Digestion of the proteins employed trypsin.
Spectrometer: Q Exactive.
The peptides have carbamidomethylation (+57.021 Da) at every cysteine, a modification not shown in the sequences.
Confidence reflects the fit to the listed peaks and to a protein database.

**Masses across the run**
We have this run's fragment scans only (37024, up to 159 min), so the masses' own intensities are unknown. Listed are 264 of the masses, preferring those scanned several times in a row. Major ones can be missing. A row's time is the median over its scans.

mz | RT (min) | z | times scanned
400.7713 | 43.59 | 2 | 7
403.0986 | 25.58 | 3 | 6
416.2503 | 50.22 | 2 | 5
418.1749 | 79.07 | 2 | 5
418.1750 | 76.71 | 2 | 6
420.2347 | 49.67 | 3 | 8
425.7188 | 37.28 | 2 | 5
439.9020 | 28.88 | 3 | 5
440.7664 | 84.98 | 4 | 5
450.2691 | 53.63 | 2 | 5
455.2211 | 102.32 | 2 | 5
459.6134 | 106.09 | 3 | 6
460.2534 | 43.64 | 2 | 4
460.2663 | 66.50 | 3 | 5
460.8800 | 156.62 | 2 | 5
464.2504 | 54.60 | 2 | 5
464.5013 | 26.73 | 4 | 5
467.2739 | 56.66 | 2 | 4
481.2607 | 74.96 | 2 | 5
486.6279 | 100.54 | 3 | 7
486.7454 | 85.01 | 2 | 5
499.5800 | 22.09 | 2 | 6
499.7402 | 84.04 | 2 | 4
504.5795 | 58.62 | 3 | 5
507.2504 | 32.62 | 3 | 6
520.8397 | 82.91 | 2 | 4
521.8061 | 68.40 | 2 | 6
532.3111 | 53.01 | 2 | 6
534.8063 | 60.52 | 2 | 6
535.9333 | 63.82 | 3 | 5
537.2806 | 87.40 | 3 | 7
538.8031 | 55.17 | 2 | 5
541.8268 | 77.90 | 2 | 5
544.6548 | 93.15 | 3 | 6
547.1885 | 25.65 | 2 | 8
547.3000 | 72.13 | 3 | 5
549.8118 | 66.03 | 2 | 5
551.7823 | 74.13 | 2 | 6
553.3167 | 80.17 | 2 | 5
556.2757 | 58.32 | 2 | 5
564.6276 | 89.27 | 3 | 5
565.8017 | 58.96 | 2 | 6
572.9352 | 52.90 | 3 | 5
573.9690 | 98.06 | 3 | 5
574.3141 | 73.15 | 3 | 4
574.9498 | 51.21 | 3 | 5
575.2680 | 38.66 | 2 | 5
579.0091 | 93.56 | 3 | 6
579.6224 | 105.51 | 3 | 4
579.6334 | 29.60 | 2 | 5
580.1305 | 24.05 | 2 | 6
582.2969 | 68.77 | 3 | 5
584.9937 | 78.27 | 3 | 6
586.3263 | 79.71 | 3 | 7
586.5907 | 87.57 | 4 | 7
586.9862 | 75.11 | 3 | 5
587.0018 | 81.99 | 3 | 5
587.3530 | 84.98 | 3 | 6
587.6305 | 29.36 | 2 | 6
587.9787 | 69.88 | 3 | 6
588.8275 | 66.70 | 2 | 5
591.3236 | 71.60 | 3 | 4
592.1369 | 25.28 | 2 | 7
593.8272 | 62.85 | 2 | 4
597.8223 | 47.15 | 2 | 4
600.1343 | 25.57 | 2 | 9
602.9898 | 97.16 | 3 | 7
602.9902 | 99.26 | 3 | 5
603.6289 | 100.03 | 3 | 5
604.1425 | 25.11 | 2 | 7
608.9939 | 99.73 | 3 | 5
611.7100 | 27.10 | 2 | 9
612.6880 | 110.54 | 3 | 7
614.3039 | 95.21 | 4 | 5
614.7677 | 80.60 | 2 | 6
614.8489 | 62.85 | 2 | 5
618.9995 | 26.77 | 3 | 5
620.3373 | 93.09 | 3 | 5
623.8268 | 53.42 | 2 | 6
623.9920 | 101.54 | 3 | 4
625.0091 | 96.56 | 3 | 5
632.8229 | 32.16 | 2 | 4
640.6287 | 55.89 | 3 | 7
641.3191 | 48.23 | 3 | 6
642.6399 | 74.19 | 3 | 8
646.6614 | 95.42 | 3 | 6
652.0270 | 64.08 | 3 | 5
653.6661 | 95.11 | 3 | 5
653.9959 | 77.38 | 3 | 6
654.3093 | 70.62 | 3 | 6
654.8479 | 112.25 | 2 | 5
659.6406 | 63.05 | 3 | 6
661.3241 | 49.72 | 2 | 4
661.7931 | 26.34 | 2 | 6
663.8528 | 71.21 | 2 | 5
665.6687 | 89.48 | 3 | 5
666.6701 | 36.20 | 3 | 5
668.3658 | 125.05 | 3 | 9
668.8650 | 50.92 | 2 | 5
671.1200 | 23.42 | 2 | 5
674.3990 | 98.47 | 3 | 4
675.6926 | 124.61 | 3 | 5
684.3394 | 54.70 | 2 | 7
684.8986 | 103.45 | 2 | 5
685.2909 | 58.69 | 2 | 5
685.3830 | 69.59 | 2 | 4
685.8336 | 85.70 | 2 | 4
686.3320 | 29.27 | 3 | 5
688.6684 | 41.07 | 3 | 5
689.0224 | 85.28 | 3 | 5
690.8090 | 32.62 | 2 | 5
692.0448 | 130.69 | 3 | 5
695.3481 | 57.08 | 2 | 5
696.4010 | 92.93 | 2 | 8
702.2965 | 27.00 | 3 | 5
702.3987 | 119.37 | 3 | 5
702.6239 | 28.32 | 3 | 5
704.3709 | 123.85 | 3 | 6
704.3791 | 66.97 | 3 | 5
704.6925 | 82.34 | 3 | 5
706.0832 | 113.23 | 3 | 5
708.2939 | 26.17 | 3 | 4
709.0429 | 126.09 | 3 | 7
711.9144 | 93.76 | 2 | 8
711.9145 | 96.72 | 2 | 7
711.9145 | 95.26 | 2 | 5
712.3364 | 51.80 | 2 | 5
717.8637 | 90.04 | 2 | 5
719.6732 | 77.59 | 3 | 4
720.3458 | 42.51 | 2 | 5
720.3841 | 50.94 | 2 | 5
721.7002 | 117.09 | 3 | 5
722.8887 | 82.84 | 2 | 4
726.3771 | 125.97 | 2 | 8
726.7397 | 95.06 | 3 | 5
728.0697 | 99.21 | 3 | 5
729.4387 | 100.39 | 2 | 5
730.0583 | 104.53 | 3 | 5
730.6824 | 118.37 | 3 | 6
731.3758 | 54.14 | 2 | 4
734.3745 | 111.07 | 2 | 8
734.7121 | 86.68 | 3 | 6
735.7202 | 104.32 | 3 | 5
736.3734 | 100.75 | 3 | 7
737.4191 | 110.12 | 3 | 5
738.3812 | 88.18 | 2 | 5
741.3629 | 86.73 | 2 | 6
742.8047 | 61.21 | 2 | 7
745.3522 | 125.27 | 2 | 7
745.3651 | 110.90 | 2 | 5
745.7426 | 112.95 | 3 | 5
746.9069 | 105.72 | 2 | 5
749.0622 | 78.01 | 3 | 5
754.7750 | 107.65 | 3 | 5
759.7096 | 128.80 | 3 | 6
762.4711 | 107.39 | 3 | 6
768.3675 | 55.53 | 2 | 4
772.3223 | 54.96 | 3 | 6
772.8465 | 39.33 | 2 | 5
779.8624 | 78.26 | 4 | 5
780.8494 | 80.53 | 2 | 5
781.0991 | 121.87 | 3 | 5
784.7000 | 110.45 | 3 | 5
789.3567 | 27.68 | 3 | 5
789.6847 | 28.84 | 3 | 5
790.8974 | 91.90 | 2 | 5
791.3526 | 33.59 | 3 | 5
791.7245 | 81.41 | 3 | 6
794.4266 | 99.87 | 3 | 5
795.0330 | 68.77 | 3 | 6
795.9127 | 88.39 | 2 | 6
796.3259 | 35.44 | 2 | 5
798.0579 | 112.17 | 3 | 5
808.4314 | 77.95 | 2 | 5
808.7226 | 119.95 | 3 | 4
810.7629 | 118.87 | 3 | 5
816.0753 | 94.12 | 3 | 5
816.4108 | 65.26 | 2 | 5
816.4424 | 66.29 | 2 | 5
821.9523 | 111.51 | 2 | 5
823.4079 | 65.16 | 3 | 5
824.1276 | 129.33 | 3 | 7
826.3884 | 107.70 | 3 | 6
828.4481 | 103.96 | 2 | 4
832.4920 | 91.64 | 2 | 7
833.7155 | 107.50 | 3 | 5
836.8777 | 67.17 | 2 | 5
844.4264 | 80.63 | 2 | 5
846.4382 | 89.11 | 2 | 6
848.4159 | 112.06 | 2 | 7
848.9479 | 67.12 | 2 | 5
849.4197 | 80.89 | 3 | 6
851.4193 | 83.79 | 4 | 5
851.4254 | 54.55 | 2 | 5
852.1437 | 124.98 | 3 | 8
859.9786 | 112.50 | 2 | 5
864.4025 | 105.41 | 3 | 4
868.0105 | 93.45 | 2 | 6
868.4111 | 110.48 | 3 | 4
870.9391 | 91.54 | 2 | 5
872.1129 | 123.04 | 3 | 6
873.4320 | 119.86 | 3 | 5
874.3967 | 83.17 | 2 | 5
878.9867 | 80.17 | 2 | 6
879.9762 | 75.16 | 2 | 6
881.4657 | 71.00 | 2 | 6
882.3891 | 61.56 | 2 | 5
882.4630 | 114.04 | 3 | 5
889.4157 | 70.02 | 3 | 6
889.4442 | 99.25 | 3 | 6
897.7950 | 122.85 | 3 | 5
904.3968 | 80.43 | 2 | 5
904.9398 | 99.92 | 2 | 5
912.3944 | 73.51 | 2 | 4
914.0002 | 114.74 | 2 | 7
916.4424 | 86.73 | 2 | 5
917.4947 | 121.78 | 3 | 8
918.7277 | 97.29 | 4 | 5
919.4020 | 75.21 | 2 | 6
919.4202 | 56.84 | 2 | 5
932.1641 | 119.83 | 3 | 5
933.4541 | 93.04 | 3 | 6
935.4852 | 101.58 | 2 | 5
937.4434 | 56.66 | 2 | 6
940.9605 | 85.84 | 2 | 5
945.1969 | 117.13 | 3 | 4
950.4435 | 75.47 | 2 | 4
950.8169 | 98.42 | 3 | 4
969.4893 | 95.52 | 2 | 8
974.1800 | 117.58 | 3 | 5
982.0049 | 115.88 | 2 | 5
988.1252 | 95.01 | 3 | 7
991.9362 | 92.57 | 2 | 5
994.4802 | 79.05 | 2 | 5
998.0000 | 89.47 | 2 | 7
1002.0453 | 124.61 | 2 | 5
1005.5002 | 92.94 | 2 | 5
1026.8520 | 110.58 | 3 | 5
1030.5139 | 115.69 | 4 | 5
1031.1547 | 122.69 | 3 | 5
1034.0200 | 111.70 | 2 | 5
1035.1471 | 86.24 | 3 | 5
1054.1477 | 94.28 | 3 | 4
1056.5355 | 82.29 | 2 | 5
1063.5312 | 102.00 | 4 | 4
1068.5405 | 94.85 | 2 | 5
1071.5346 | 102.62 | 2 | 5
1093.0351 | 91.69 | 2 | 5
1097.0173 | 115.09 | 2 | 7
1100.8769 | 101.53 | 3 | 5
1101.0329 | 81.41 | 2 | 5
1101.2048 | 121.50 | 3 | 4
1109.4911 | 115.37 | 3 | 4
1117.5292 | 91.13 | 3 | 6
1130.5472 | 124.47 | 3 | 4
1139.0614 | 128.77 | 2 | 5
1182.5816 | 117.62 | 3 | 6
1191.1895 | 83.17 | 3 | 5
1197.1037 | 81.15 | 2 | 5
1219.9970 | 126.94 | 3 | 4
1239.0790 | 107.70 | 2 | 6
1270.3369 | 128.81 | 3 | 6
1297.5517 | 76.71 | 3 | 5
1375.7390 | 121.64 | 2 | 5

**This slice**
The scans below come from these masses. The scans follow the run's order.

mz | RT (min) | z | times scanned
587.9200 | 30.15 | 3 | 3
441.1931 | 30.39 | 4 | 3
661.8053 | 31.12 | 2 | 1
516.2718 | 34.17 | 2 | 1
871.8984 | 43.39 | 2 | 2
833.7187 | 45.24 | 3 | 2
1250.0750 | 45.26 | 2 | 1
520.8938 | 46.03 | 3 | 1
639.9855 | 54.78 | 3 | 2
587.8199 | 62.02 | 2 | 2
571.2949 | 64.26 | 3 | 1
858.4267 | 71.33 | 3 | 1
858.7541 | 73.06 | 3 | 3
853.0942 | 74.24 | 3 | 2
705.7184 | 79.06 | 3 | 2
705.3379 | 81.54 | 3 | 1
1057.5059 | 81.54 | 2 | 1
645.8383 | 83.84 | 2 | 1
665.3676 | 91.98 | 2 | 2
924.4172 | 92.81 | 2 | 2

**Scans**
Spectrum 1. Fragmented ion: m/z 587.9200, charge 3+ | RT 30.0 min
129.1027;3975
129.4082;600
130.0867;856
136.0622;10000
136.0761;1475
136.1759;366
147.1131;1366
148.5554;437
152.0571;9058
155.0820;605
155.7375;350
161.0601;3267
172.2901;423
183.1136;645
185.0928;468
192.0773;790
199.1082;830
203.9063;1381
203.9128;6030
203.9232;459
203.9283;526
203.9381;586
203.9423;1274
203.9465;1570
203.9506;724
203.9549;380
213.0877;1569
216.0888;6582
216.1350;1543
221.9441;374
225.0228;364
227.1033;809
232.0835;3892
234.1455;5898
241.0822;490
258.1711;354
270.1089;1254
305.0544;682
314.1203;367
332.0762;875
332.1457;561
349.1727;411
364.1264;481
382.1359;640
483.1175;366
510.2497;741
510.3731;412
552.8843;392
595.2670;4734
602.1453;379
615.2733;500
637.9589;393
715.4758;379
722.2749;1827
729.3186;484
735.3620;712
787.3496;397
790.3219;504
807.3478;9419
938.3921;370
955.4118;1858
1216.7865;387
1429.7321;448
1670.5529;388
Possible peptides:
1) RMSYGPDPENHEDSK (0.99)
Assigned peaks:
ion	m/z
y1+ +K	147.1131
y2+ +S	234.1455
y3+ +D	349.1727
y5+ +HE	615.2733
y6+ +N	729.3186
y8+ +PE	955.4118
b5+	595.2670
b7+ +PD	807.3478
y1-H2O+	129.1027
y1-NH3+	130.0867
y2-H2O+	216.1350
y3-NH3+	332.1457
y8-NH3+	938.3921
b7-NH3+	790.3219
internal-GPD	270.1089
internal-HED-H2O	364.1264
internal-HED	382.1359
internal-PENHED	722.2749
Y immonium	136.0761

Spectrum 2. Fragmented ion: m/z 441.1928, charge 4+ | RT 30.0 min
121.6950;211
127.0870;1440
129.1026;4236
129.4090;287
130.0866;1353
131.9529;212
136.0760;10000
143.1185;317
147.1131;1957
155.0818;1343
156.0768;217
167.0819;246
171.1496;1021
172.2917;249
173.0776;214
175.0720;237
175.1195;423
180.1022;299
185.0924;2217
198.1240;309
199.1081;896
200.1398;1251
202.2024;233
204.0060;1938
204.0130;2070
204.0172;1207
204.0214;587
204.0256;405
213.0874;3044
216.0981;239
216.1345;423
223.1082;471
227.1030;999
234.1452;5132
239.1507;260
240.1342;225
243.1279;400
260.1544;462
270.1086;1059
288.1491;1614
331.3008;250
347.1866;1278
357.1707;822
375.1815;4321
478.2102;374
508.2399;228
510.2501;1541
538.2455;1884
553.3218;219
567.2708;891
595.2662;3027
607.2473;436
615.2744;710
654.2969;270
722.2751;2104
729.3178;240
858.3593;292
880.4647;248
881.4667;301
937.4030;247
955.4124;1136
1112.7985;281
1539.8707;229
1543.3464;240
Same neutral mass as scan 1, in a different charge state and at about the same time. The peaks in common include scan 1's b5+, y1+, y2+, y5+, y6+ and y8+.
Possible peptides:
1) RMSYGPDPENHEDSK (0.99)
Assigned peaks:
ion	m/z
y1+ +K	147.1131
y2+ +S	234.1452
y4+ +ED	478.2102
y5+ +H	615.2744
y6+ +N	729.3178
y7+ +E	858.3593
y8+ +P	955.4124
b2+ +RM	288.1491
b3+ +S	375.1815
b4+ +Y	538.2455
b5+ +G	595.2662
y1-H2O+	129.1026
y1-NH3+	130.0866
y2-H2O+	216.1345
y8-H2O+	937.4030
b3-H2O+	357.1707
a2+	260.1544
a3+	347.1866
a4+	510.2501
a5+	567.2708
internal-GP-CO	127.0870
internal-GP	155.0818
internal-PD-CO	185.0924
internal-PE-CO	199.1081
internal-PD	213.0874
internal-PE	227.1030
internal-GPD	270.1086
internal-PENHE	607.2473
internal-PENHED	722.2751
Y immonium	136.0760

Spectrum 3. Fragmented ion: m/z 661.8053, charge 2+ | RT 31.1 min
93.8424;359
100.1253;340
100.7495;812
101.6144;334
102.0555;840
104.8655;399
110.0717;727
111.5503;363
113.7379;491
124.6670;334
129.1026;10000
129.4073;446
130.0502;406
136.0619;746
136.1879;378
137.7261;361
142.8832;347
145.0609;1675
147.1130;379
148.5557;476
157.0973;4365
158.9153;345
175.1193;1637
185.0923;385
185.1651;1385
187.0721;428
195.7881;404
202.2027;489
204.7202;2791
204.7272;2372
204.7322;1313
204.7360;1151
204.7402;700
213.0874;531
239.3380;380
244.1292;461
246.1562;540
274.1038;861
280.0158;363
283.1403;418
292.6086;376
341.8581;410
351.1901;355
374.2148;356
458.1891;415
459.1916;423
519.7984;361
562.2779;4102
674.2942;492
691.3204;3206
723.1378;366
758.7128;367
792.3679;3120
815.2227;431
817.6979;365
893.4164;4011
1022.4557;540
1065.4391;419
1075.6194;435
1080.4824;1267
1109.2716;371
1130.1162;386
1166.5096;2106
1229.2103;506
Possible peptides: not identified

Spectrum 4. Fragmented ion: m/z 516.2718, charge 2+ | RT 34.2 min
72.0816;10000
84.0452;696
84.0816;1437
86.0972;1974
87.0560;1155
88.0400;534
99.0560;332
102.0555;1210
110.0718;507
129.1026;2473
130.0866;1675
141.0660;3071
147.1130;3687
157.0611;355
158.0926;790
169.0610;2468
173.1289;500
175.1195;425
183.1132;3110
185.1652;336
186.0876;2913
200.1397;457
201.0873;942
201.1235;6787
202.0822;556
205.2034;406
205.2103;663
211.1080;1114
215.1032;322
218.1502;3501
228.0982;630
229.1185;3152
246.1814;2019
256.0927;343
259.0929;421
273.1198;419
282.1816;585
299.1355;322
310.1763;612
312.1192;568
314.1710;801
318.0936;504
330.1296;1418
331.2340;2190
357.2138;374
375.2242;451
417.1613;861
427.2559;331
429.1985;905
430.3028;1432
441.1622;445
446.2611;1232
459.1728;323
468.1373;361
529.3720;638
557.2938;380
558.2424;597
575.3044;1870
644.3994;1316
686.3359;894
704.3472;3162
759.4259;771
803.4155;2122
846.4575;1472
Possible peptides:
1) ANSDDVVIAK (0.99)
Assigned peaks:
ion	m/z
y1+ +K	147.1130
y2+ +A	218.1502
y3+ +I	331.2340
y4+ +V	430.3028
y5+ +V	529.3720
y6+ +D	644.3994
y7+ +D	759.4259
y8+ +S	846.4575
b2+ +AN	186.0876
b3+ +S	273.1198
y1-H2O+	129.1026
y1-NH3+	130.0866
y2-H2O+	200.1397
y2-NH3+	201.1235
b2-NH3+	169.0610
b3-NH3+	256.0927
a2+	158.0926
internal-NS	202.0822
internal-DV	215.1032
internal-DVV	314.1710
internal-SDD	318.0936
internal-DDV	330.1296
internal-SDDV	417.1613
internal-DVVI	427.2559
internal-DDVV	429.1985
V immonium	72.0816
K-NH3 immonium	84.0816
L/I immonium	86.0972
N immonium	87.0560
D immonium	88.0400

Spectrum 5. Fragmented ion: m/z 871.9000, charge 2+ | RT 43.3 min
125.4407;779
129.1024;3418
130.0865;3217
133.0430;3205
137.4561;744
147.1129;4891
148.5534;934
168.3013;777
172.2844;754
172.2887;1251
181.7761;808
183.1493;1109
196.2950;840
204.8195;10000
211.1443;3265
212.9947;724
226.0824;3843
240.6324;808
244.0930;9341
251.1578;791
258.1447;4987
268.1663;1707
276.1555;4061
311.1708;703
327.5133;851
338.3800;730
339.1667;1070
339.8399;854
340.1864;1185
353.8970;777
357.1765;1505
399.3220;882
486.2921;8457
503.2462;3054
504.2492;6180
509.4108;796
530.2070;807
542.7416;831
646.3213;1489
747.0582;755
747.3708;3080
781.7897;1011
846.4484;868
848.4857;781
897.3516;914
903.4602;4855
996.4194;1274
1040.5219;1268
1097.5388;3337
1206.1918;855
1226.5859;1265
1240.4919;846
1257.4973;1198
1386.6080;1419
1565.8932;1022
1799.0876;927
Possible peptides:
1) ENICEGHGVTCPLEK (0.99)
Assigned peaks:
ion	m/z
y1+ +K	147.1129
y2+ +E	276.1555
y4+ +PL	486.2921
y5+ +C	646.3213
y6+ +T	747.3708
y8+ +GV	903.4602
y9+ +H	1040.5219
y10+ +G	1097.5388
y11+ +E	1226.5859
y12+ +C	1386.6080
b2+ +EN	244.0930
b3+ +I	357.1765
b8+	897.3516
b9+ +V	996.4194
b11+ +TC	1257.4973
y1-H2O+	129.1024
y1-NH3+	130.0865
y2-H2O+	258.1447
b2-H2O+	226.0824
b3-H2O+	339.1667
internal-PL-CO	183.1493
internal-PL	211.1443
internal-PLE	340.1864
C(cam) immonium	133.0430

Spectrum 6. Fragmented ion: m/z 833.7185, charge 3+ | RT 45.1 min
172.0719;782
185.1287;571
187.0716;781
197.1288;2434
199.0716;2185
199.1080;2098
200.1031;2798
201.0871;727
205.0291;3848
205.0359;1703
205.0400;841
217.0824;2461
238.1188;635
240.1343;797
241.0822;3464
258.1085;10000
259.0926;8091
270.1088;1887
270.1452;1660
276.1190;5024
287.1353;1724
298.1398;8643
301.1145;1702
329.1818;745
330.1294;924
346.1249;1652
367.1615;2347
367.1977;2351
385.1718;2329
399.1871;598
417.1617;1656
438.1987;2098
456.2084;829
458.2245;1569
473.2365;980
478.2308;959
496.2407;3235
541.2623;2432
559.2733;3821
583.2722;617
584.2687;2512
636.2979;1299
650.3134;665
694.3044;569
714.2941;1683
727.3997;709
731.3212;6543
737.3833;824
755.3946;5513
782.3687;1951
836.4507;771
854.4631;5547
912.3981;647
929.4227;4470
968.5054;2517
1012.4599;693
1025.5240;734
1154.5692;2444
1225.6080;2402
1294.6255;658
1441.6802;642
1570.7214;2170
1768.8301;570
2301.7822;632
Possible peptides:
1) KEAETPVVNGEASEEPTPAESAQE (0.75)
Assigned peaks:
ion	m/z
y2+ +QE	276.1190
y7+	731.3212
y9+ +PT	929.4227
b3+ +KEA	329.1818
b4+ +E	458.2245
b5+ +T	559.2733
b7+ +PV	755.3946
b8+ +V	854.4631
b9+ +N	968.5054
b10+ +G	1025.5240
b11+ +E	1154.5692
b12+ +A	1225.6080
b14+ +SE	1441.6802
b15+ +E	1570.7214
b17+ +PT	1768.8301
y2-H2O+	258.1085
y2-NH3+	259.0926
y3-NH3+	330.1294
y4-NH3+	417.1617
y7-NH3+	714.2941
y9-NH3+	912.3981
b2-H2O+	240.1343
b5-H2O+	541.2623
b7-H2O+	737.3833
b8-H2O+	836.4507
b13-H2O+	1294.6255
a7+	727.3997
internal-NG	172.0719
internal-GE	187.0716
internal-PV	197.1288
internal-SE-H2O	199.0716
internal-TP	199.1080
internal-AQ	200.1031
internal-EA	201.0871
internal-SE	217.0824
internal-TPA	270.1452
internal-SAQ	287.1353
internal-PAE	298.1398
internal-NGE	301.1145
internal-SEE	346.1249
internal-PTPA	367.1977
internal-PAES	385.1718
internal-AETP	399.1871
internal-PAESA	456.2084
internal-PTPAE	496.2407
internal-PTPAES	583.2722
internal-PAESAQ	584.2687

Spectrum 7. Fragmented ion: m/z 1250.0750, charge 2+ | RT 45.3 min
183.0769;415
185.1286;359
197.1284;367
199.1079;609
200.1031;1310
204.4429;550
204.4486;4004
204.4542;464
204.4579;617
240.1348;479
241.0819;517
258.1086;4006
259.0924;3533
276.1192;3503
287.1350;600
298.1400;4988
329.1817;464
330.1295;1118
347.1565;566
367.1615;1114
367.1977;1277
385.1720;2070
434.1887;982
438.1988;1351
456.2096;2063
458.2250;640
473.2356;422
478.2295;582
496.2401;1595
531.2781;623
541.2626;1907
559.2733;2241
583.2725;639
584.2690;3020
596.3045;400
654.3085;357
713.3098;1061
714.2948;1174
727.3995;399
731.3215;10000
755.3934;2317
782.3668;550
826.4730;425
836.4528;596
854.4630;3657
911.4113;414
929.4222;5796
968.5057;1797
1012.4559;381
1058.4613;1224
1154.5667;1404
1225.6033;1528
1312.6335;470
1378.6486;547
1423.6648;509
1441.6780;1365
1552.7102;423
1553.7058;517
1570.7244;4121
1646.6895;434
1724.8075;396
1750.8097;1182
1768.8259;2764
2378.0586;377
Possible peptides:
1) KEAETPVVNGEASEEPTPAESAQE (0.75)
Assigned peaks:
ion	m/z
y2+ +QE	276.1192
y3+ +A	347.1565
y4+ +S	434.1887
y7+ +PAE	731.3215
y9+ +PT	929.4222
y10+ +E	1058.4613
b3+ +KEA	329.1817
b4+ +E	458.2250
b5+ +T	559.2733
b7+ +PV	755.3934
b8+ +V	854.4630
b9+ +N	968.5057
b11+ +GE	1154.5667
b12+ +A	1225.6033
b13+ +S	1312.6335
b14+ +E	1441.6780
b15+ +E	1570.7244
b17+ +PT	1768.8259
y2-H2O+	258.1086
y2-NH3+	259.0924
y3-NH3+	330.1295
y7-H2O+	713.3098
y7-NH3+	714.2948
y9-H2O+	911.4113
b2-H2O+	240.1348
b5-H2O+	541.2626
b8-H2O+	836.4528
b14-H2O+	1423.6648
b15-H2O+	1552.7102
b15-NH3+	1553.7058
b17-H2O+	1750.8097
a5+	531.2781
a7+	727.3995
a8+	826.4730
internal-PV	197.1284
internal-TP	199.1079
internal-AQ	200.1031
internal-SAQ	287.1350
internal-PAE	298.1400
internal-PTPA	367.1977
internal-PAES	385.1720
internal-PAESA	456.2096
internal-PTPAE	496.2401
internal-PTPAES	583.2725
internal-PAESAQ	584.2690
internal-PVVNGE	596.3045

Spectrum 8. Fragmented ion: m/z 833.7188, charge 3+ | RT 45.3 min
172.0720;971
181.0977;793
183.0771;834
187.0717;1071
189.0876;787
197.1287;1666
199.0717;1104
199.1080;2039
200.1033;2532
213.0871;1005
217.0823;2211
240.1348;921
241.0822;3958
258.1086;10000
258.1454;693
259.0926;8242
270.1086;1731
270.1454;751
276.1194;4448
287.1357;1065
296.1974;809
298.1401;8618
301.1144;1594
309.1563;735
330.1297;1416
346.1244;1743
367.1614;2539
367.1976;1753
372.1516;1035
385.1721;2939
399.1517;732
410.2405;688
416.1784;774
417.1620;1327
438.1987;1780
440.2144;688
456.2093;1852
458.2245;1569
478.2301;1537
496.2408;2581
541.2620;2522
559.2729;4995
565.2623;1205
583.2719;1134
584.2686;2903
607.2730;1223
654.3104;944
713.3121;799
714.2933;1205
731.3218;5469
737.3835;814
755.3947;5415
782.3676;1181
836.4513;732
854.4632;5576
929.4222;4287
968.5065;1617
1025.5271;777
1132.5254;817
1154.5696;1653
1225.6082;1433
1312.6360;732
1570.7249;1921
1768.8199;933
Possible peptides:
1) KEAETPVVNGEASEEPTPAESAQE (0.75)
Assigned peaks:
ion	m/z
y2+ +QE	276.1194
y7+	731.3218
y9+ +PT	929.4222
b2+ +KE	258.1454
b4+ +AE	458.2245
b5+ +T	559.2729
b7+ +PV	755.3947
b8+ +V	854.4632
b9+ +N	968.5065
b10+ +G	1025.5271
b11+ +E	1154.5696
b12+ +A	1225.6082
b13+ +S	1312.6360
b15+ +EE	1570.7249
b17+ +PT	1768.8199
y2-H2O+	258.1086
y2-NH3+	259.0926
y3-NH3+	330.1297
y4-H2O+	416.1784
y4-NH3+	417.1620
y7-H2O+	713.3121
y7-NH3+	714.2933
b2-H2O+	240.1348
b4-H2O+	440.2144
b5-H2O+	541.2620
b7-H2O+	737.3835
b8-H2O+	836.4513
internal-NG	172.0720
internal-TP-H2O	181.0977
internal-GE	187.0717
internal-SE-CO	189.0876
internal-PV	197.1287
internal-SE-H2O	199.0717
internal-TP	199.1080
internal-AQ	200.1033
internal-SE	217.0823
internal-TPA	270.1454
internal-SAQ	287.1357
internal-PVV	296.1974
internal-PAE	298.1401
internal-NGE	301.1144
internal-SEE	346.1244
internal-PTPA	367.1976
internal-NGEA	372.1516
internal-PAES	385.1721
internal-PVVN	410.2405
internal-PAESA	456.2093
internal-PTPAE	496.2408
internal-PTPAES	583.2719
internal-PAESAQ	584.2686

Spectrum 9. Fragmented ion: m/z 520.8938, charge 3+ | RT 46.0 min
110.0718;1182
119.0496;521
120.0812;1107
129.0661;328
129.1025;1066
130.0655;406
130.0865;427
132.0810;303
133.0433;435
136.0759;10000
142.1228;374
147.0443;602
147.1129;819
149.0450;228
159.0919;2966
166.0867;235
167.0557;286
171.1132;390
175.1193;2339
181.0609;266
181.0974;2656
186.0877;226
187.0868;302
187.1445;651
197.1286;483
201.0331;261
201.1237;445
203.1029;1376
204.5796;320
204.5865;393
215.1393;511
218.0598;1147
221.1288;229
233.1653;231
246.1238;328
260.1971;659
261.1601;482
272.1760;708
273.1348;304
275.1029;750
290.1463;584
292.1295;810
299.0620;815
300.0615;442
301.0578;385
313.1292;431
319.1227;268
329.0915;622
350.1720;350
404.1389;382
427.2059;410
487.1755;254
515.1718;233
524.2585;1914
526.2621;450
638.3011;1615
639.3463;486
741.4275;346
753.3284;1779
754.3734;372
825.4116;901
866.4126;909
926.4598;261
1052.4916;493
Possible peptides:
1) YQGCWIDNPHN(+0.98)R (0.99)
Assigned peaks:
ion	m/z
y1+ +R	175.1193
y2+ +N(+0.98)	290.1463
y3+ +H	427.2059
y4+ +P	524.2585
y5+ +N	638.3011
y6+ +D	753.3284
y7+ +I	866.4126
y8+ +W	1052.4916
b2+ +YQ	292.1295
b2-NH3+	275.1029
internal-QG	186.0877
internal-GC	218.0598
internal-GCW	404.1389
H immonium	110.0718
C(cam) immonium	133.0433
Y immonium	136.0759
W immonium	159.0919

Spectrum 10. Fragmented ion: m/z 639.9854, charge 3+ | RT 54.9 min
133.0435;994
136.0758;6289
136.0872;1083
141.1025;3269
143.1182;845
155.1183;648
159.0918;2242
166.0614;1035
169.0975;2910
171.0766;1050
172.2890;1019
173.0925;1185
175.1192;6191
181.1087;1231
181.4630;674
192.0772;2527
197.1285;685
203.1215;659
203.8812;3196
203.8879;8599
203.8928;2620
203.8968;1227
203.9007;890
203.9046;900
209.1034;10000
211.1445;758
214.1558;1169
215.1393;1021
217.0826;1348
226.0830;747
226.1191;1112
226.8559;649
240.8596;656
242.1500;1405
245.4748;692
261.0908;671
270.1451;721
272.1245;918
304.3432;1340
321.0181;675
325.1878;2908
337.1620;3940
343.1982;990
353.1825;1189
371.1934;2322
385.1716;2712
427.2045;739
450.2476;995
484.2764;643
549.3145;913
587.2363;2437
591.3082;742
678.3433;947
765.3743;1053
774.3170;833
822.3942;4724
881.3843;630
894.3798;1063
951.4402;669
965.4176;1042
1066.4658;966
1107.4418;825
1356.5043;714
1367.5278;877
Possible peptides:
1) EAAVVLPATDEGSSSVTER (0.99)
Assigned peaks:
ion	m/z
y1+ +R	175.1192
y5+	591.3082
y6+ +S	678.3433
y7+ +S	765.3743
y8+ +G	822.3942
y9+ +E	951.4402
y10+ +D	1066.4658
b3+ +EAA	272.1245
b4+ +V	371.1934
b4-H2O+	353.1825
a2+	173.0925
a4+	343.1982
Looks chimeric with: AHQLVMEGYNWCHDR (3+, m/z 639.28): b2+ 209.1034, b3+ 337.1620, y3+ 427.2045, b4+ 450.2476, b5+ 549.3145, y4+ 587.2363, y8+ 1107.4418, y10+ 1367.5278

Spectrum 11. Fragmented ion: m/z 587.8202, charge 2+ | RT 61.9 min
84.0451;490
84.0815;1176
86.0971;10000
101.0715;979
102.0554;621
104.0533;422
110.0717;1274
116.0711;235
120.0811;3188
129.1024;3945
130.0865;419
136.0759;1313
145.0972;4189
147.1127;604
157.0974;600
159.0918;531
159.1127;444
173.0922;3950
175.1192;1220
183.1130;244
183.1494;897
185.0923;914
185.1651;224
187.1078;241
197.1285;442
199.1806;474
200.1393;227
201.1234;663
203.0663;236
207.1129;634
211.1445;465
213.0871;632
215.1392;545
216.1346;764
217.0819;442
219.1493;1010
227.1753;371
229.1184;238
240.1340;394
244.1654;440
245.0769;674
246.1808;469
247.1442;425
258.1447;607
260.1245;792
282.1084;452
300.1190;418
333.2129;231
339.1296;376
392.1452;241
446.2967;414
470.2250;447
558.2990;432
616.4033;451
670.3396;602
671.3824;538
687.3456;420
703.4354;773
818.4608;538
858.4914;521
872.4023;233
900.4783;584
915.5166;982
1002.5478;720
Possible peptides:
1) TASPDSGLLSKV (0.99)
Assigned peaks:
ion	m/z
y2+ +KV	246.1808
y3+ +S	333.2129
y4+ +L	446.2967
y6+ +GL	616.4033
y7+ +S	703.4354
y8+ +D	818.4608
y9+ +P	915.5166
y10+ +S	1002.5478
b2+ +TA	173.0922
b3+ +S	260.1245
a2+	145.0972
internal-SP-CO	157.0974
internal-LS-H2O	183.1130
internal-SP	185.0923
internal-LL-CO	199.1806
internal-LS	201.1234
internal-DS	203.0663
internal-PD	213.0871
internal-SK	216.1346
internal-LL	227.1753
internal-SGL-H2O	240.1340
internal-SGL	258.1447
internal-SPD-H2O	282.1084
internal-SPD	300.1190
internal-PDSGL	470.2250
K-NH3 immonium	84.0815
L/I immonium	86.0971

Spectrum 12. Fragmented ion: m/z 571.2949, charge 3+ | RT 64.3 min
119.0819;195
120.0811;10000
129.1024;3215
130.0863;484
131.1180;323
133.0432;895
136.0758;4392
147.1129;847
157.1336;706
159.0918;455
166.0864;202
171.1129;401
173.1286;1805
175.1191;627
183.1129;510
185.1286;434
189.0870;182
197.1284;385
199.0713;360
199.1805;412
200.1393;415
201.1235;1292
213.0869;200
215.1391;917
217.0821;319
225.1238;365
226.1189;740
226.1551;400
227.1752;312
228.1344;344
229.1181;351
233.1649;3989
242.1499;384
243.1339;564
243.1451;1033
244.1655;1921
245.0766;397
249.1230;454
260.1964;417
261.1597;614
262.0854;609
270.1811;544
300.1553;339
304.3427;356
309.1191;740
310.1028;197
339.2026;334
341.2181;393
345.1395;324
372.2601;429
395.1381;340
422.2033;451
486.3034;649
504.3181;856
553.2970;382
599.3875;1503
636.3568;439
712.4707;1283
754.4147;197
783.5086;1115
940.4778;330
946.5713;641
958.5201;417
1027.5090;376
Possible peptides:
1) FLEDTCYAILNKPK (0.99)
Assigned peaks:
ion	m/z
y1+ +K	147.1129
y2+ +P	244.1655
y3+ +K	372.2601
y4+ +N	486.3034
y5+ +L	599.3875
y6+ +I	712.4707
y7+ +A	783.5086
y8+ +Y	946.5713
b2+ +FL	261.1597
y1-H2O+	129.1024
y1-NH3+	130.0863
y2-H2O+	226.1551
a2+	233.1649
internal-AI-CO	157.1336
internal-AI	185.1286
internal-DT-CO	189.0870
internal-DT-H2O	199.0713
internal-IL-CO	199.1805
internal-LN-CO	200.1393
internal-LE-CO	215.1391
internal-DT	217.0821
internal-LE-H2O	225.1238
internal-IL	227.1752
internal-LN	228.1344
internal-LE	243.1339
internal-NK	243.1451
internal-ED	245.0766
internal-TC	262.0854
internal-ILN	341.2181
internal-CYA	395.1381
F immonium	120.0811
C(cam) immonium	133.0432
Y immonium	136.0758

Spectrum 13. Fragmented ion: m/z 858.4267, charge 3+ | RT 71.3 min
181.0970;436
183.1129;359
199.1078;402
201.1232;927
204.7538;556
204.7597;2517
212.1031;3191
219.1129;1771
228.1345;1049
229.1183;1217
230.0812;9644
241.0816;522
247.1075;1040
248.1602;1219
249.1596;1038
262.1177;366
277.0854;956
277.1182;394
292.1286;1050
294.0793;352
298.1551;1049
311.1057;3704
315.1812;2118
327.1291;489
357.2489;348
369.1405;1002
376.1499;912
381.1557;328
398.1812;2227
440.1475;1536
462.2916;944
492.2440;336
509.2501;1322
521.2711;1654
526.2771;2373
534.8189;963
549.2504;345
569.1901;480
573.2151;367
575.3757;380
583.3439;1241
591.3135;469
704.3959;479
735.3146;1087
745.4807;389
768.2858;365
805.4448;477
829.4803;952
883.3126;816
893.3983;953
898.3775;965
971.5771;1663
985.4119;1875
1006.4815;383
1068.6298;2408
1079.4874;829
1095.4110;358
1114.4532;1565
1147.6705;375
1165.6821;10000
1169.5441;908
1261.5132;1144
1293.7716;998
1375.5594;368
Possible peptides:
1) YM(+15.99)EEQADPNWKPPPEAVITLTK (0.99)
Assigned peaks:
ion	m/z
y2+ +TK	248.1602
y4+ +TL	462.2916
y5+ +I	575.3757
y7+ +AV	745.4807
y9+ +PE	971.5771
y10+ +P	1068.6298
y10++	534.8189
y11+ +P	1165.6821
y11++	583.3439
y12+ +K	1293.7716
b2+ +YM(+15.99)	311.1057
b3+ +E	440.1475
b4+ +E	569.1901
b6+ +QA	768.2858
b7+ +D	883.3126
y11-H2O+	1147.6705
b2-CH4SO+	247.1075
b3-CH4SO+	376.1499
internal-DPN	327.1291
internal-PNW	398.1812
internal-PPPEA	492.2440
internal-PNWK	526.2771
internal-PPPEAV	591.3135
Looks chimeric with: GVDFEYIEQDPYNK (2+, m/z 858.89): y4+ 521.2711, y7+ 893.3983, y8+ 1006.4815, y9+ 1169.5441

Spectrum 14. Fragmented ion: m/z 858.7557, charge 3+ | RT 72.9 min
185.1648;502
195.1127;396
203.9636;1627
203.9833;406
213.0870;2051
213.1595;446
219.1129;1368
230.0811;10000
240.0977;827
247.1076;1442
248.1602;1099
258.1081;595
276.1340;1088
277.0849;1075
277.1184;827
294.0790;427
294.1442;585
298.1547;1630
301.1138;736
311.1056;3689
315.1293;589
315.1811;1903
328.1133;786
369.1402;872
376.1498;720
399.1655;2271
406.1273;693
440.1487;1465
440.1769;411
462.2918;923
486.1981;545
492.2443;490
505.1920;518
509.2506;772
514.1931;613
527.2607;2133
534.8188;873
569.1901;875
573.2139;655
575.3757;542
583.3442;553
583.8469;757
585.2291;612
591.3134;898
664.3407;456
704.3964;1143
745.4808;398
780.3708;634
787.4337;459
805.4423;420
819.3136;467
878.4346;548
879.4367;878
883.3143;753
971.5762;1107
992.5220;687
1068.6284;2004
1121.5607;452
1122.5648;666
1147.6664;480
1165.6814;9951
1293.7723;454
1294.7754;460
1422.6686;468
Relative to scan 13, the neutral mass is about 0.99 Da heavier. Recurring here: scan 13's y5+, y7+, y9+, y10+, y10++, y11+, y11++ and y12+.
Possible peptides:
1) YM(+15.99)EEQADPN(+0.98)WKPPPEAVITLTK (0.65)
2) YM(+15.99)EEQADPNWKPPPEAVITLTK as its M+1 isotope (0.25)
3) YM(+15.99)EEQ(+0.98)ADPNWKPPPEAVITLTK (0.05)
Assigned peaks (best match):
ion	m/z
y2+ +TK	248.1602
y4+ +TL	462.2918
y5+ +I	575.3757
y7+ +AV	745.4808
y9+ +PE	971.5762
y10+ +P	1068.6284
y10++	534.8188
y11+ +P	1165.6814
y11++	583.3442
y12+ +K	1293.7723
b2+ +YM(+15.99)	311.1056
b3+ +E	440.1487
b4+ +E	569.1901
b7+ +QAD	883.3143
y11-H2O+	1147.6664
b2-CH4SO+	247.1076
b3-CH4SO+	376.1498
b4-CH4SO+	505.1920
b7-CH4SO+	819.3136
internal-QAD	315.1293
internal-DPN(+0.98)	328.1133
internal-PN(+0.98)W	399.1655
internal-M(+15.99)EE	406.1273
internal-PPPEA	492.2443
internal-DPN(+0.98)W	514.1931
internal-PN(+0.98)WK	527.2607
internal-PPPEAV	591.3134
y11++ M+1	583.8469
y12+ M+1	1294.7754

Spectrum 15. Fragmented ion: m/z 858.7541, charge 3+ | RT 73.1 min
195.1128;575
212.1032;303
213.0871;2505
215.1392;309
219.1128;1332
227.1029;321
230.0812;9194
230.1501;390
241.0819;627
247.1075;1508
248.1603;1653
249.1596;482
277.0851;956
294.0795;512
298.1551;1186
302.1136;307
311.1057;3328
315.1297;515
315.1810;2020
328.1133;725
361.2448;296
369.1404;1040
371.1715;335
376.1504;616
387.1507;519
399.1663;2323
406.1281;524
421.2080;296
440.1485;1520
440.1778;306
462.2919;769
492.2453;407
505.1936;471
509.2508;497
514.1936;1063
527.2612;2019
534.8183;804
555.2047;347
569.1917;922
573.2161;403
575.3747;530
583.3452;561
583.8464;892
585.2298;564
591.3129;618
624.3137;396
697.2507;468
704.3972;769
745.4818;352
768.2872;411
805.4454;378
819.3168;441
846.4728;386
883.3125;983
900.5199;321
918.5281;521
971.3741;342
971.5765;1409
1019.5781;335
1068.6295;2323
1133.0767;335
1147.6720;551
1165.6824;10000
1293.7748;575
Against scan 13, the neutral mass is about 0.98 Da heavier. Shared peaks include scan 13's y5+, y7+, y9+, y10+, y10++, y11+, y11++ and y12+.
Possible peptides:
1) YM(+15.99)EEQADPN(+0.98)WKPPPEAVITLTK (0.90)
Assigned peaks:
ion	m/z
y2+ +TK	248.1603
y3+ +L	361.2448
y4+ +T	462.2919
y5+ +I	575.3747
y7+ +AV	745.4818
y9+ +PE	971.5765
y10+ +P	1068.6295
y10++	534.8183
y11+ +P	1165.6824
y11++	583.3452
y12+ +K	1293.7748
y15++ +PN(+0.98)W	846.4728
b2+ +YM(+15.99)	311.1057
b3+ +E	440.1485
b4+ +E	569.1917
b5+ +Q	697.2507
b6+ +A	768.2872
b7+ +D	883.3125
y2-H2O+	230.1501
y11-H2O+	1147.6720
b2-CH4SO+	247.1075
b3-CH4SO+	376.1504
b4-CH4SO+	505.1936
b7-CH4SO+	819.3168
internal-PP	195.1128
internal-DP	213.0871
internal-IT	215.1392
internal-PE	227.1029
internal-M(+15.99)E	277.0851
internal-N(+0.98)W	302.1136
internal-QAD	315.1297
internal-WK	315.1810
internal-DPN(+0.98)	328.1133
internal-EEQ-H2O	369.1404
internal-EEQ	387.1507
internal-PN(+0.98)W	399.1663
internal-M(+15.99)EE	406.1281
internal-PPPE	421.2080
internal-PPPEA	492.2453
internal-DPN(+0.98)W	514.1936
internal-PN(+0.98)WK	527.2612
internal-PPPEAV	591.3129
internal-PN(+0.98)WKP	624.3137

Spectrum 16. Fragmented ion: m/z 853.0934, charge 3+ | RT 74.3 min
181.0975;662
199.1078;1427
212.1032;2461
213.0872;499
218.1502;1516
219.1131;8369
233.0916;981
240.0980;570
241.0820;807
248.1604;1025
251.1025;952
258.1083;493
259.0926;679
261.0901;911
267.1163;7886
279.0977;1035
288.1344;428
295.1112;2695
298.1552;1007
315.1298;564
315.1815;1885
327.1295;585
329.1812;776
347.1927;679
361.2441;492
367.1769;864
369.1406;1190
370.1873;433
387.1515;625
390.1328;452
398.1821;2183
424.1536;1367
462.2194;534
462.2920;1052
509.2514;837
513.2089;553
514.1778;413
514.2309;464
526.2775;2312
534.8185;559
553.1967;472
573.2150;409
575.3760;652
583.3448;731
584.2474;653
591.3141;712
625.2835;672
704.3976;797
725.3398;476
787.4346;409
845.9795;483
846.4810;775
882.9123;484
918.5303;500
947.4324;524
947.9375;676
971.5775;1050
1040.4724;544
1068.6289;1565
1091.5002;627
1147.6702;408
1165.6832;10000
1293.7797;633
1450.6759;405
Relative to scan 13, this peptide measures about 16.00 Da lighter. Shared peaks include scan 13's y4+, y5+, y9+, y10+, y10++, y11+, y11++ and y12+. Moved by the same mass: that scan's b2+ to 295.1112, b3+ to 424.1536, b4+ to 553.1967.
Possible peptides:
1) YMEEQADPNWKPPPEAVITLTK (0.99)
Assigned peaks:
ion	m/z
y2+ +TK	248.1604
y3+ +L	361.2441
y4+ +T	462.2920
y5+ +I	575.3760
y9+	971.5775
y10+ +P	1068.6289
y10++	534.8185
y11+ +P	1165.6832
y11++	583.3448
y12+ +K	1293.7797
y15++ +PNW	845.9795
b2+ +YM	295.1112
b3+ +E	424.1536
b4+ +E	553.1967
y11-H2O+	1147.6702
a2+	267.1163
internal-QAD	315.1298
internal-DPN	327.1295
internal-EEQ-H2O	369.1406
internal-EEQ	387.1515
internal-MEE	390.1328
internal-PNW	398.1821
internal-DPNW	513.2089
internal-PNWK	526.2775
internal-PPPEAV	591.3141
y15++ M+1	846.4810

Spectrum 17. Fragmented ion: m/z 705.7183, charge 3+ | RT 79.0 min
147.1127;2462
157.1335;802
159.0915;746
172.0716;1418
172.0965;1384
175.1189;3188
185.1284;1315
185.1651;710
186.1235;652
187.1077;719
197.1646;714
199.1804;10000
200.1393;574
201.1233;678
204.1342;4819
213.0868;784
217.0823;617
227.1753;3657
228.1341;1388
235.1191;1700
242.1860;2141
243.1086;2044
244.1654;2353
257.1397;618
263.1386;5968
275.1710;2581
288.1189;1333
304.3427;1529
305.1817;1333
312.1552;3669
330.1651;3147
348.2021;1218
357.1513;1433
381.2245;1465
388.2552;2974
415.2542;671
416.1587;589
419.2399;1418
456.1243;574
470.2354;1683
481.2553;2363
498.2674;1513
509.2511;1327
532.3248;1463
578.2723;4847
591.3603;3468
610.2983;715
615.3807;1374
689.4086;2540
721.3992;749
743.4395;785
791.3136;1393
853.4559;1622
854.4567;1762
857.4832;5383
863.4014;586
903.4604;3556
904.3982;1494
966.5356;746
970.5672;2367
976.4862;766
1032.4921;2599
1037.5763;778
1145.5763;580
Possible peptides:
1) KLPGGGM(+15.99)GFGNLINQNILAGK (0.98)
Assigned peaks:
ion	m/z
y1+ +K	147.1127
y2+ +G	204.1342
y3+ +A	275.1710
y4+ +L	388.2552
y6+ +NI	615.3807
y7+ +Q	743.4395
y8+ +N	857.4832
y9+ +I	970.5672
b2+ +KL	242.1860
b11+	1032.4921
b12+ +L	1145.5763
y2-H2O+	186.1235
y2-NH3+	187.1077
y14-NH3++	721.3992
b10-CH4SO+	854.4567
internal-GGG	172.0716
internal-NQN	357.1513
internal-PGGGM(+15.99)	416.1587
internal-INQN	470.2354

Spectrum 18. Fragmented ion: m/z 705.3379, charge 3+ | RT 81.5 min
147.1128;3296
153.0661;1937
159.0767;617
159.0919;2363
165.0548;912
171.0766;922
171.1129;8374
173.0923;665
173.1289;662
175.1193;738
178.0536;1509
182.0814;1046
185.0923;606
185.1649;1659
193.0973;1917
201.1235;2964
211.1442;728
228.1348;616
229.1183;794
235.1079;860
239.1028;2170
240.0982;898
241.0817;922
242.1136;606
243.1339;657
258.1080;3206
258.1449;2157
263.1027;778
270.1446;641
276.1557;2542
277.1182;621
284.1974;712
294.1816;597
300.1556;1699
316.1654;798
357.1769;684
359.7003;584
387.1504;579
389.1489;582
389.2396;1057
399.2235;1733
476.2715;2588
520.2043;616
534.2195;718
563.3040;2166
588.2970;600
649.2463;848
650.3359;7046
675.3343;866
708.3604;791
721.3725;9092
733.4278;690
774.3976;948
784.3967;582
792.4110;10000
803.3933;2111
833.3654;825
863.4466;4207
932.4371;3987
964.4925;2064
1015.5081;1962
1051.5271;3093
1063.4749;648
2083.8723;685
Possible peptides:
1) VALDFEQEMSTAAASSSLEK (0.99)
Assigned peaks:
ion	m/z
y1+ +K	147.1128
y2+ +E	276.1557
y3+ +L	389.2396
y4+ +S	476.2715
y5+ +S	563.3040
y6+ +S	650.3359
y7+ +A	721.3725
y8+ +A	792.4110
y9+ +A	863.4466
y10+ +T	964.4925
y11+ +S	1051.5271
b2+ +VA	171.1129
b3+ +L	284.1974
b4+ +D	399.2235
b6+ +FE	675.3343
b7+ +Q	803.3933
b8+ +E	932.4371
b9+ +M	1063.4749
y2-H2O+	258.1449
y8-H2O+	774.3976
internal-AS	159.0767
internal-TA	173.0923
internal-SL-CO	173.1289
internal-SL	201.1235
internal-LD	229.1183
internal-DF-CO	235.1079
internal-EQ-H2O	240.0982
internal-LE	243.1339
internal-EQ	258.1080
internal-DF	263.1027
internal-FE	277.1182
internal-ALD	300.1556
internal-EQE	387.1504
internal-QEM	389.1489
internal-DFEQ	520.2043
internal-FEQE	534.2195

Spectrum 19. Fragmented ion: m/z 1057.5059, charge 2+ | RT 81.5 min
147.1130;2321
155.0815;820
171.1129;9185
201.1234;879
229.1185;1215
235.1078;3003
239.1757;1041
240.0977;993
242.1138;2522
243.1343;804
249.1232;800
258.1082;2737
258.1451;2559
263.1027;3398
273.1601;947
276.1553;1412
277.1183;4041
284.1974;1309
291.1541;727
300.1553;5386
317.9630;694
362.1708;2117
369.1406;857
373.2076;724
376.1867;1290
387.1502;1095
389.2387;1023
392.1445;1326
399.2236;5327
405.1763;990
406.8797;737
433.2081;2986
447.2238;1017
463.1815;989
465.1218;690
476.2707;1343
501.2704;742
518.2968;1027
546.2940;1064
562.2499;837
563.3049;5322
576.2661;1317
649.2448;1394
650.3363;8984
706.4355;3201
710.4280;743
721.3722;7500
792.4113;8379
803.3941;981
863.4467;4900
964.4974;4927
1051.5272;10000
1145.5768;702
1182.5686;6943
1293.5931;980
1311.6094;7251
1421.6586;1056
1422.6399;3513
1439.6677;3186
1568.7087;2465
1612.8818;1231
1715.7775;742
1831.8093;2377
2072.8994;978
The same neutral mass as scan 18, at another charge and at about the same time. The peaks in common include that scan's y4+, y5+, y6+, y7+, y8+, y9+, y10+ and y11+.
Possible peptides:
1) VALDFEQEMSTAAASSSLEK (0.99)
Assigned peaks:
ion	m/z
y1+ +K	147.1130
y2+ +E	276.1553
y3+ +L	389.2387
y4+ +S	476.2707
y5+ +S	563.3049
y6+ +S	650.3363
y7+ +A	721.3722
y8+ +A	792.4113
y9+ +A	863.4467
y10+ +T	964.4974
y11+ +S	1051.5272
y12+ +M	1182.5686
y13+ +E	1311.6094
y14+ +Q	1439.6677
y15+ +E	1568.7087
y16+ +F	1715.7775
b2+ +VA	171.1129
b3+ +L	284.1974
b4+ +D	399.2236
b5+ +F	546.2940
b7+ +EQ	803.3941
y2-H2O+	258.1451
y13-H2O+	1293.5931
y14-H2O+	1421.6586
y14-NH3+	1422.6399
a5+	518.2968
internal-SL	201.1234
internal-LD	229.1185
internal-DF-CO	235.1078
internal-EQ-H2O	240.0977
internal-LE	243.1343
internal-FE-CO	249.1232
internal-EQ	258.1082
internal-DF	263.1027
internal-FE	277.1183
internal-ALD	300.1553
internal-EQE-H2O	369.1406
internal-LDF	376.1867
internal-EQE	387.1502
internal-DFE	392.1445
internal-FEQ	405.1763
internal-ALDF	447.2238

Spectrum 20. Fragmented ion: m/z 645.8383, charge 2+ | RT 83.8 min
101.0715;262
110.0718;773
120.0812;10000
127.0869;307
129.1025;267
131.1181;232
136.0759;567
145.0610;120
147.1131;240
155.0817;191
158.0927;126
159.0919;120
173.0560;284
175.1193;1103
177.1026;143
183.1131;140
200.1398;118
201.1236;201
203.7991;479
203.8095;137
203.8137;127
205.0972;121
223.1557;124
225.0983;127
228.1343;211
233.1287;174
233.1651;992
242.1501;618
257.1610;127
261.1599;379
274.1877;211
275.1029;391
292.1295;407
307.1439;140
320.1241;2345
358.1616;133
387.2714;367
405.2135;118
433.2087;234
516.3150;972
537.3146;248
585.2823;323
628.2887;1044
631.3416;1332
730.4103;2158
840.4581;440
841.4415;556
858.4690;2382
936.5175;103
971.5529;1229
Possible peptides:
1) DGFLQVDELVR (0.99)
Assigned peaks:
ion	m/z
y1+ +R	175.1193
y2+ +V	274.1877
y3+ +L	387.2714
y4+ +E	516.3150
y5+ +D	631.3416
y6+ +V	730.4103
y7+ +Q	858.4690
y8+ +L	971.5529
b2+ +DG	173.0560
b3+ +F	320.1241
b4+ +L	433.2087
y1-NH3+	158.0927
y2-NH3+	257.1610
y7-H2O+	840.4581
y7-NH3+	841.4415
a2+	145.0610
a3+	292.1295
a4+	405.2135
internal-GF-CO	177.1026
internal-QV-CO	200.1398
internal-GF	205.0972
internal-QV	228.1343
internal-FL-CO	233.1651
internal-LQ	242.1501
internal-FL	261.1599
internal-DEL	358.1616
Q immonium	101.0715
F immonium	120.0812

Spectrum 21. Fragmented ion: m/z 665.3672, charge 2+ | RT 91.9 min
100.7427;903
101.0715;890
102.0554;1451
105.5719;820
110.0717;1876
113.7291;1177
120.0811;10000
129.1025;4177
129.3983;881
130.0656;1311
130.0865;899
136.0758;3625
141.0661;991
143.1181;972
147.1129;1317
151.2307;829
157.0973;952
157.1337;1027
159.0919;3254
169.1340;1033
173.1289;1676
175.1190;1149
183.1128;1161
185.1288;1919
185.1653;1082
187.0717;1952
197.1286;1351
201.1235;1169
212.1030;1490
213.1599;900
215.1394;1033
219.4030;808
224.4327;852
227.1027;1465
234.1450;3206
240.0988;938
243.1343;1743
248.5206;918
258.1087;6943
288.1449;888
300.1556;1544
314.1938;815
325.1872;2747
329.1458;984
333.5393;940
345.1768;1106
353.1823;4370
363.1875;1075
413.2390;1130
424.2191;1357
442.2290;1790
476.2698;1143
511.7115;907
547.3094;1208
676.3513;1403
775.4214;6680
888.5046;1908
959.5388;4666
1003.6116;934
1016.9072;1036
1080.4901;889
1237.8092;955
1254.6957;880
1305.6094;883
Possible peptides:
1) EGALAIVEALESK (0.99)
Assigned peaks:
ion	m/z
y1+ +K	147.1129
y2+ +S	234.1450
y3+ +E	363.1875
y4+ +L	476.2698
y5+ +A	547.3094
y6+ +E	676.3513
y7+ +V	775.4214
y8+ +I	888.5046
y9+ +A	959.5388
b2+ +EG	187.0717
b3+ +A	258.1087
b5+ +LA	442.2290
y1-H2O+	129.1025
y1-NH3+	130.0865
y3-H2O+	345.1768
b3-H2O+	240.0988
b4-H2O+	353.1823
b5-H2O+	424.2191
a1+	102.0554
internal-VEA	300.1556
internal-AIVE	413.2390

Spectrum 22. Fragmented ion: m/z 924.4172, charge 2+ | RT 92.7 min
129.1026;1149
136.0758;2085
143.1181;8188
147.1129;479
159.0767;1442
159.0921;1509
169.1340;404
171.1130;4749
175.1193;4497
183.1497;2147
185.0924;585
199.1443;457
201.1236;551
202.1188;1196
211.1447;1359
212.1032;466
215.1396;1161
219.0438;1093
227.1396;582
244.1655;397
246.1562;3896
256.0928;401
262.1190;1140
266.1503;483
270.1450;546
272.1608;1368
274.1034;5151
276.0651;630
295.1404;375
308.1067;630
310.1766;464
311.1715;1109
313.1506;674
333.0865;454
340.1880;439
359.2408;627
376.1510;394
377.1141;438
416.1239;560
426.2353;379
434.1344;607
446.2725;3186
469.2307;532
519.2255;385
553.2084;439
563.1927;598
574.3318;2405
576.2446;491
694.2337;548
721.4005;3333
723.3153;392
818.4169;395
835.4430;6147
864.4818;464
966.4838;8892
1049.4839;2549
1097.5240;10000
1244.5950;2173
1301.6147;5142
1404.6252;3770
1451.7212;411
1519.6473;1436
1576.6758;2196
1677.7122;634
Possible peptides: no confident match

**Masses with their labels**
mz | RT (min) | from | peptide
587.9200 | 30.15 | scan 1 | RMSYGPDPENHEDSK
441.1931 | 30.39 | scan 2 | RMSYGPDPENHEDSK
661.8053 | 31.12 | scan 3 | unassigned
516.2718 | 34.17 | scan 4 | ANSDDVVIAK
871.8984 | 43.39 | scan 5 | ENICEGHGVTCPLEK
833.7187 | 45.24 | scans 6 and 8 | KEAETPVVNGEASEEPTPAESAQE (uncertain)
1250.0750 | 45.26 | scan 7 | KEAETPVVNGEASEEPTPAESAQE (uncertain)
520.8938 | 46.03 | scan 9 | YQGCWIDNPHN(+0.98)R
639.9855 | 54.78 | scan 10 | EAAVVLPATDEGSSSVTER
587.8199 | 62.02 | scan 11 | TASPDSGLLSKV
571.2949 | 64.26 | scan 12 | FLEDTCYAILNKPK
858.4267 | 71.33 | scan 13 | YM(+15.99)EEQADPNWKPPPEAVITLTK
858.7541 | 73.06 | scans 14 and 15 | YM(+15.99)EEQADPN(+0.98)WKPPPEAVITLTK
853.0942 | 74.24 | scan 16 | YMEEQADPNWKPPPEAVITLTK
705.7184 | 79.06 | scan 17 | KLPGGGM(+15.99)GFGNLINQNILAGK
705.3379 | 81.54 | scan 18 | VALDFEQEMSTAAASSSLEK
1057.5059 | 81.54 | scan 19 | VALDFEQEMSTAAASSSLEK
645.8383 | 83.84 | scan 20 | DGFLQVDELVR
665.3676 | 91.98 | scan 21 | EGALAIVEALESK
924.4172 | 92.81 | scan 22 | unassigned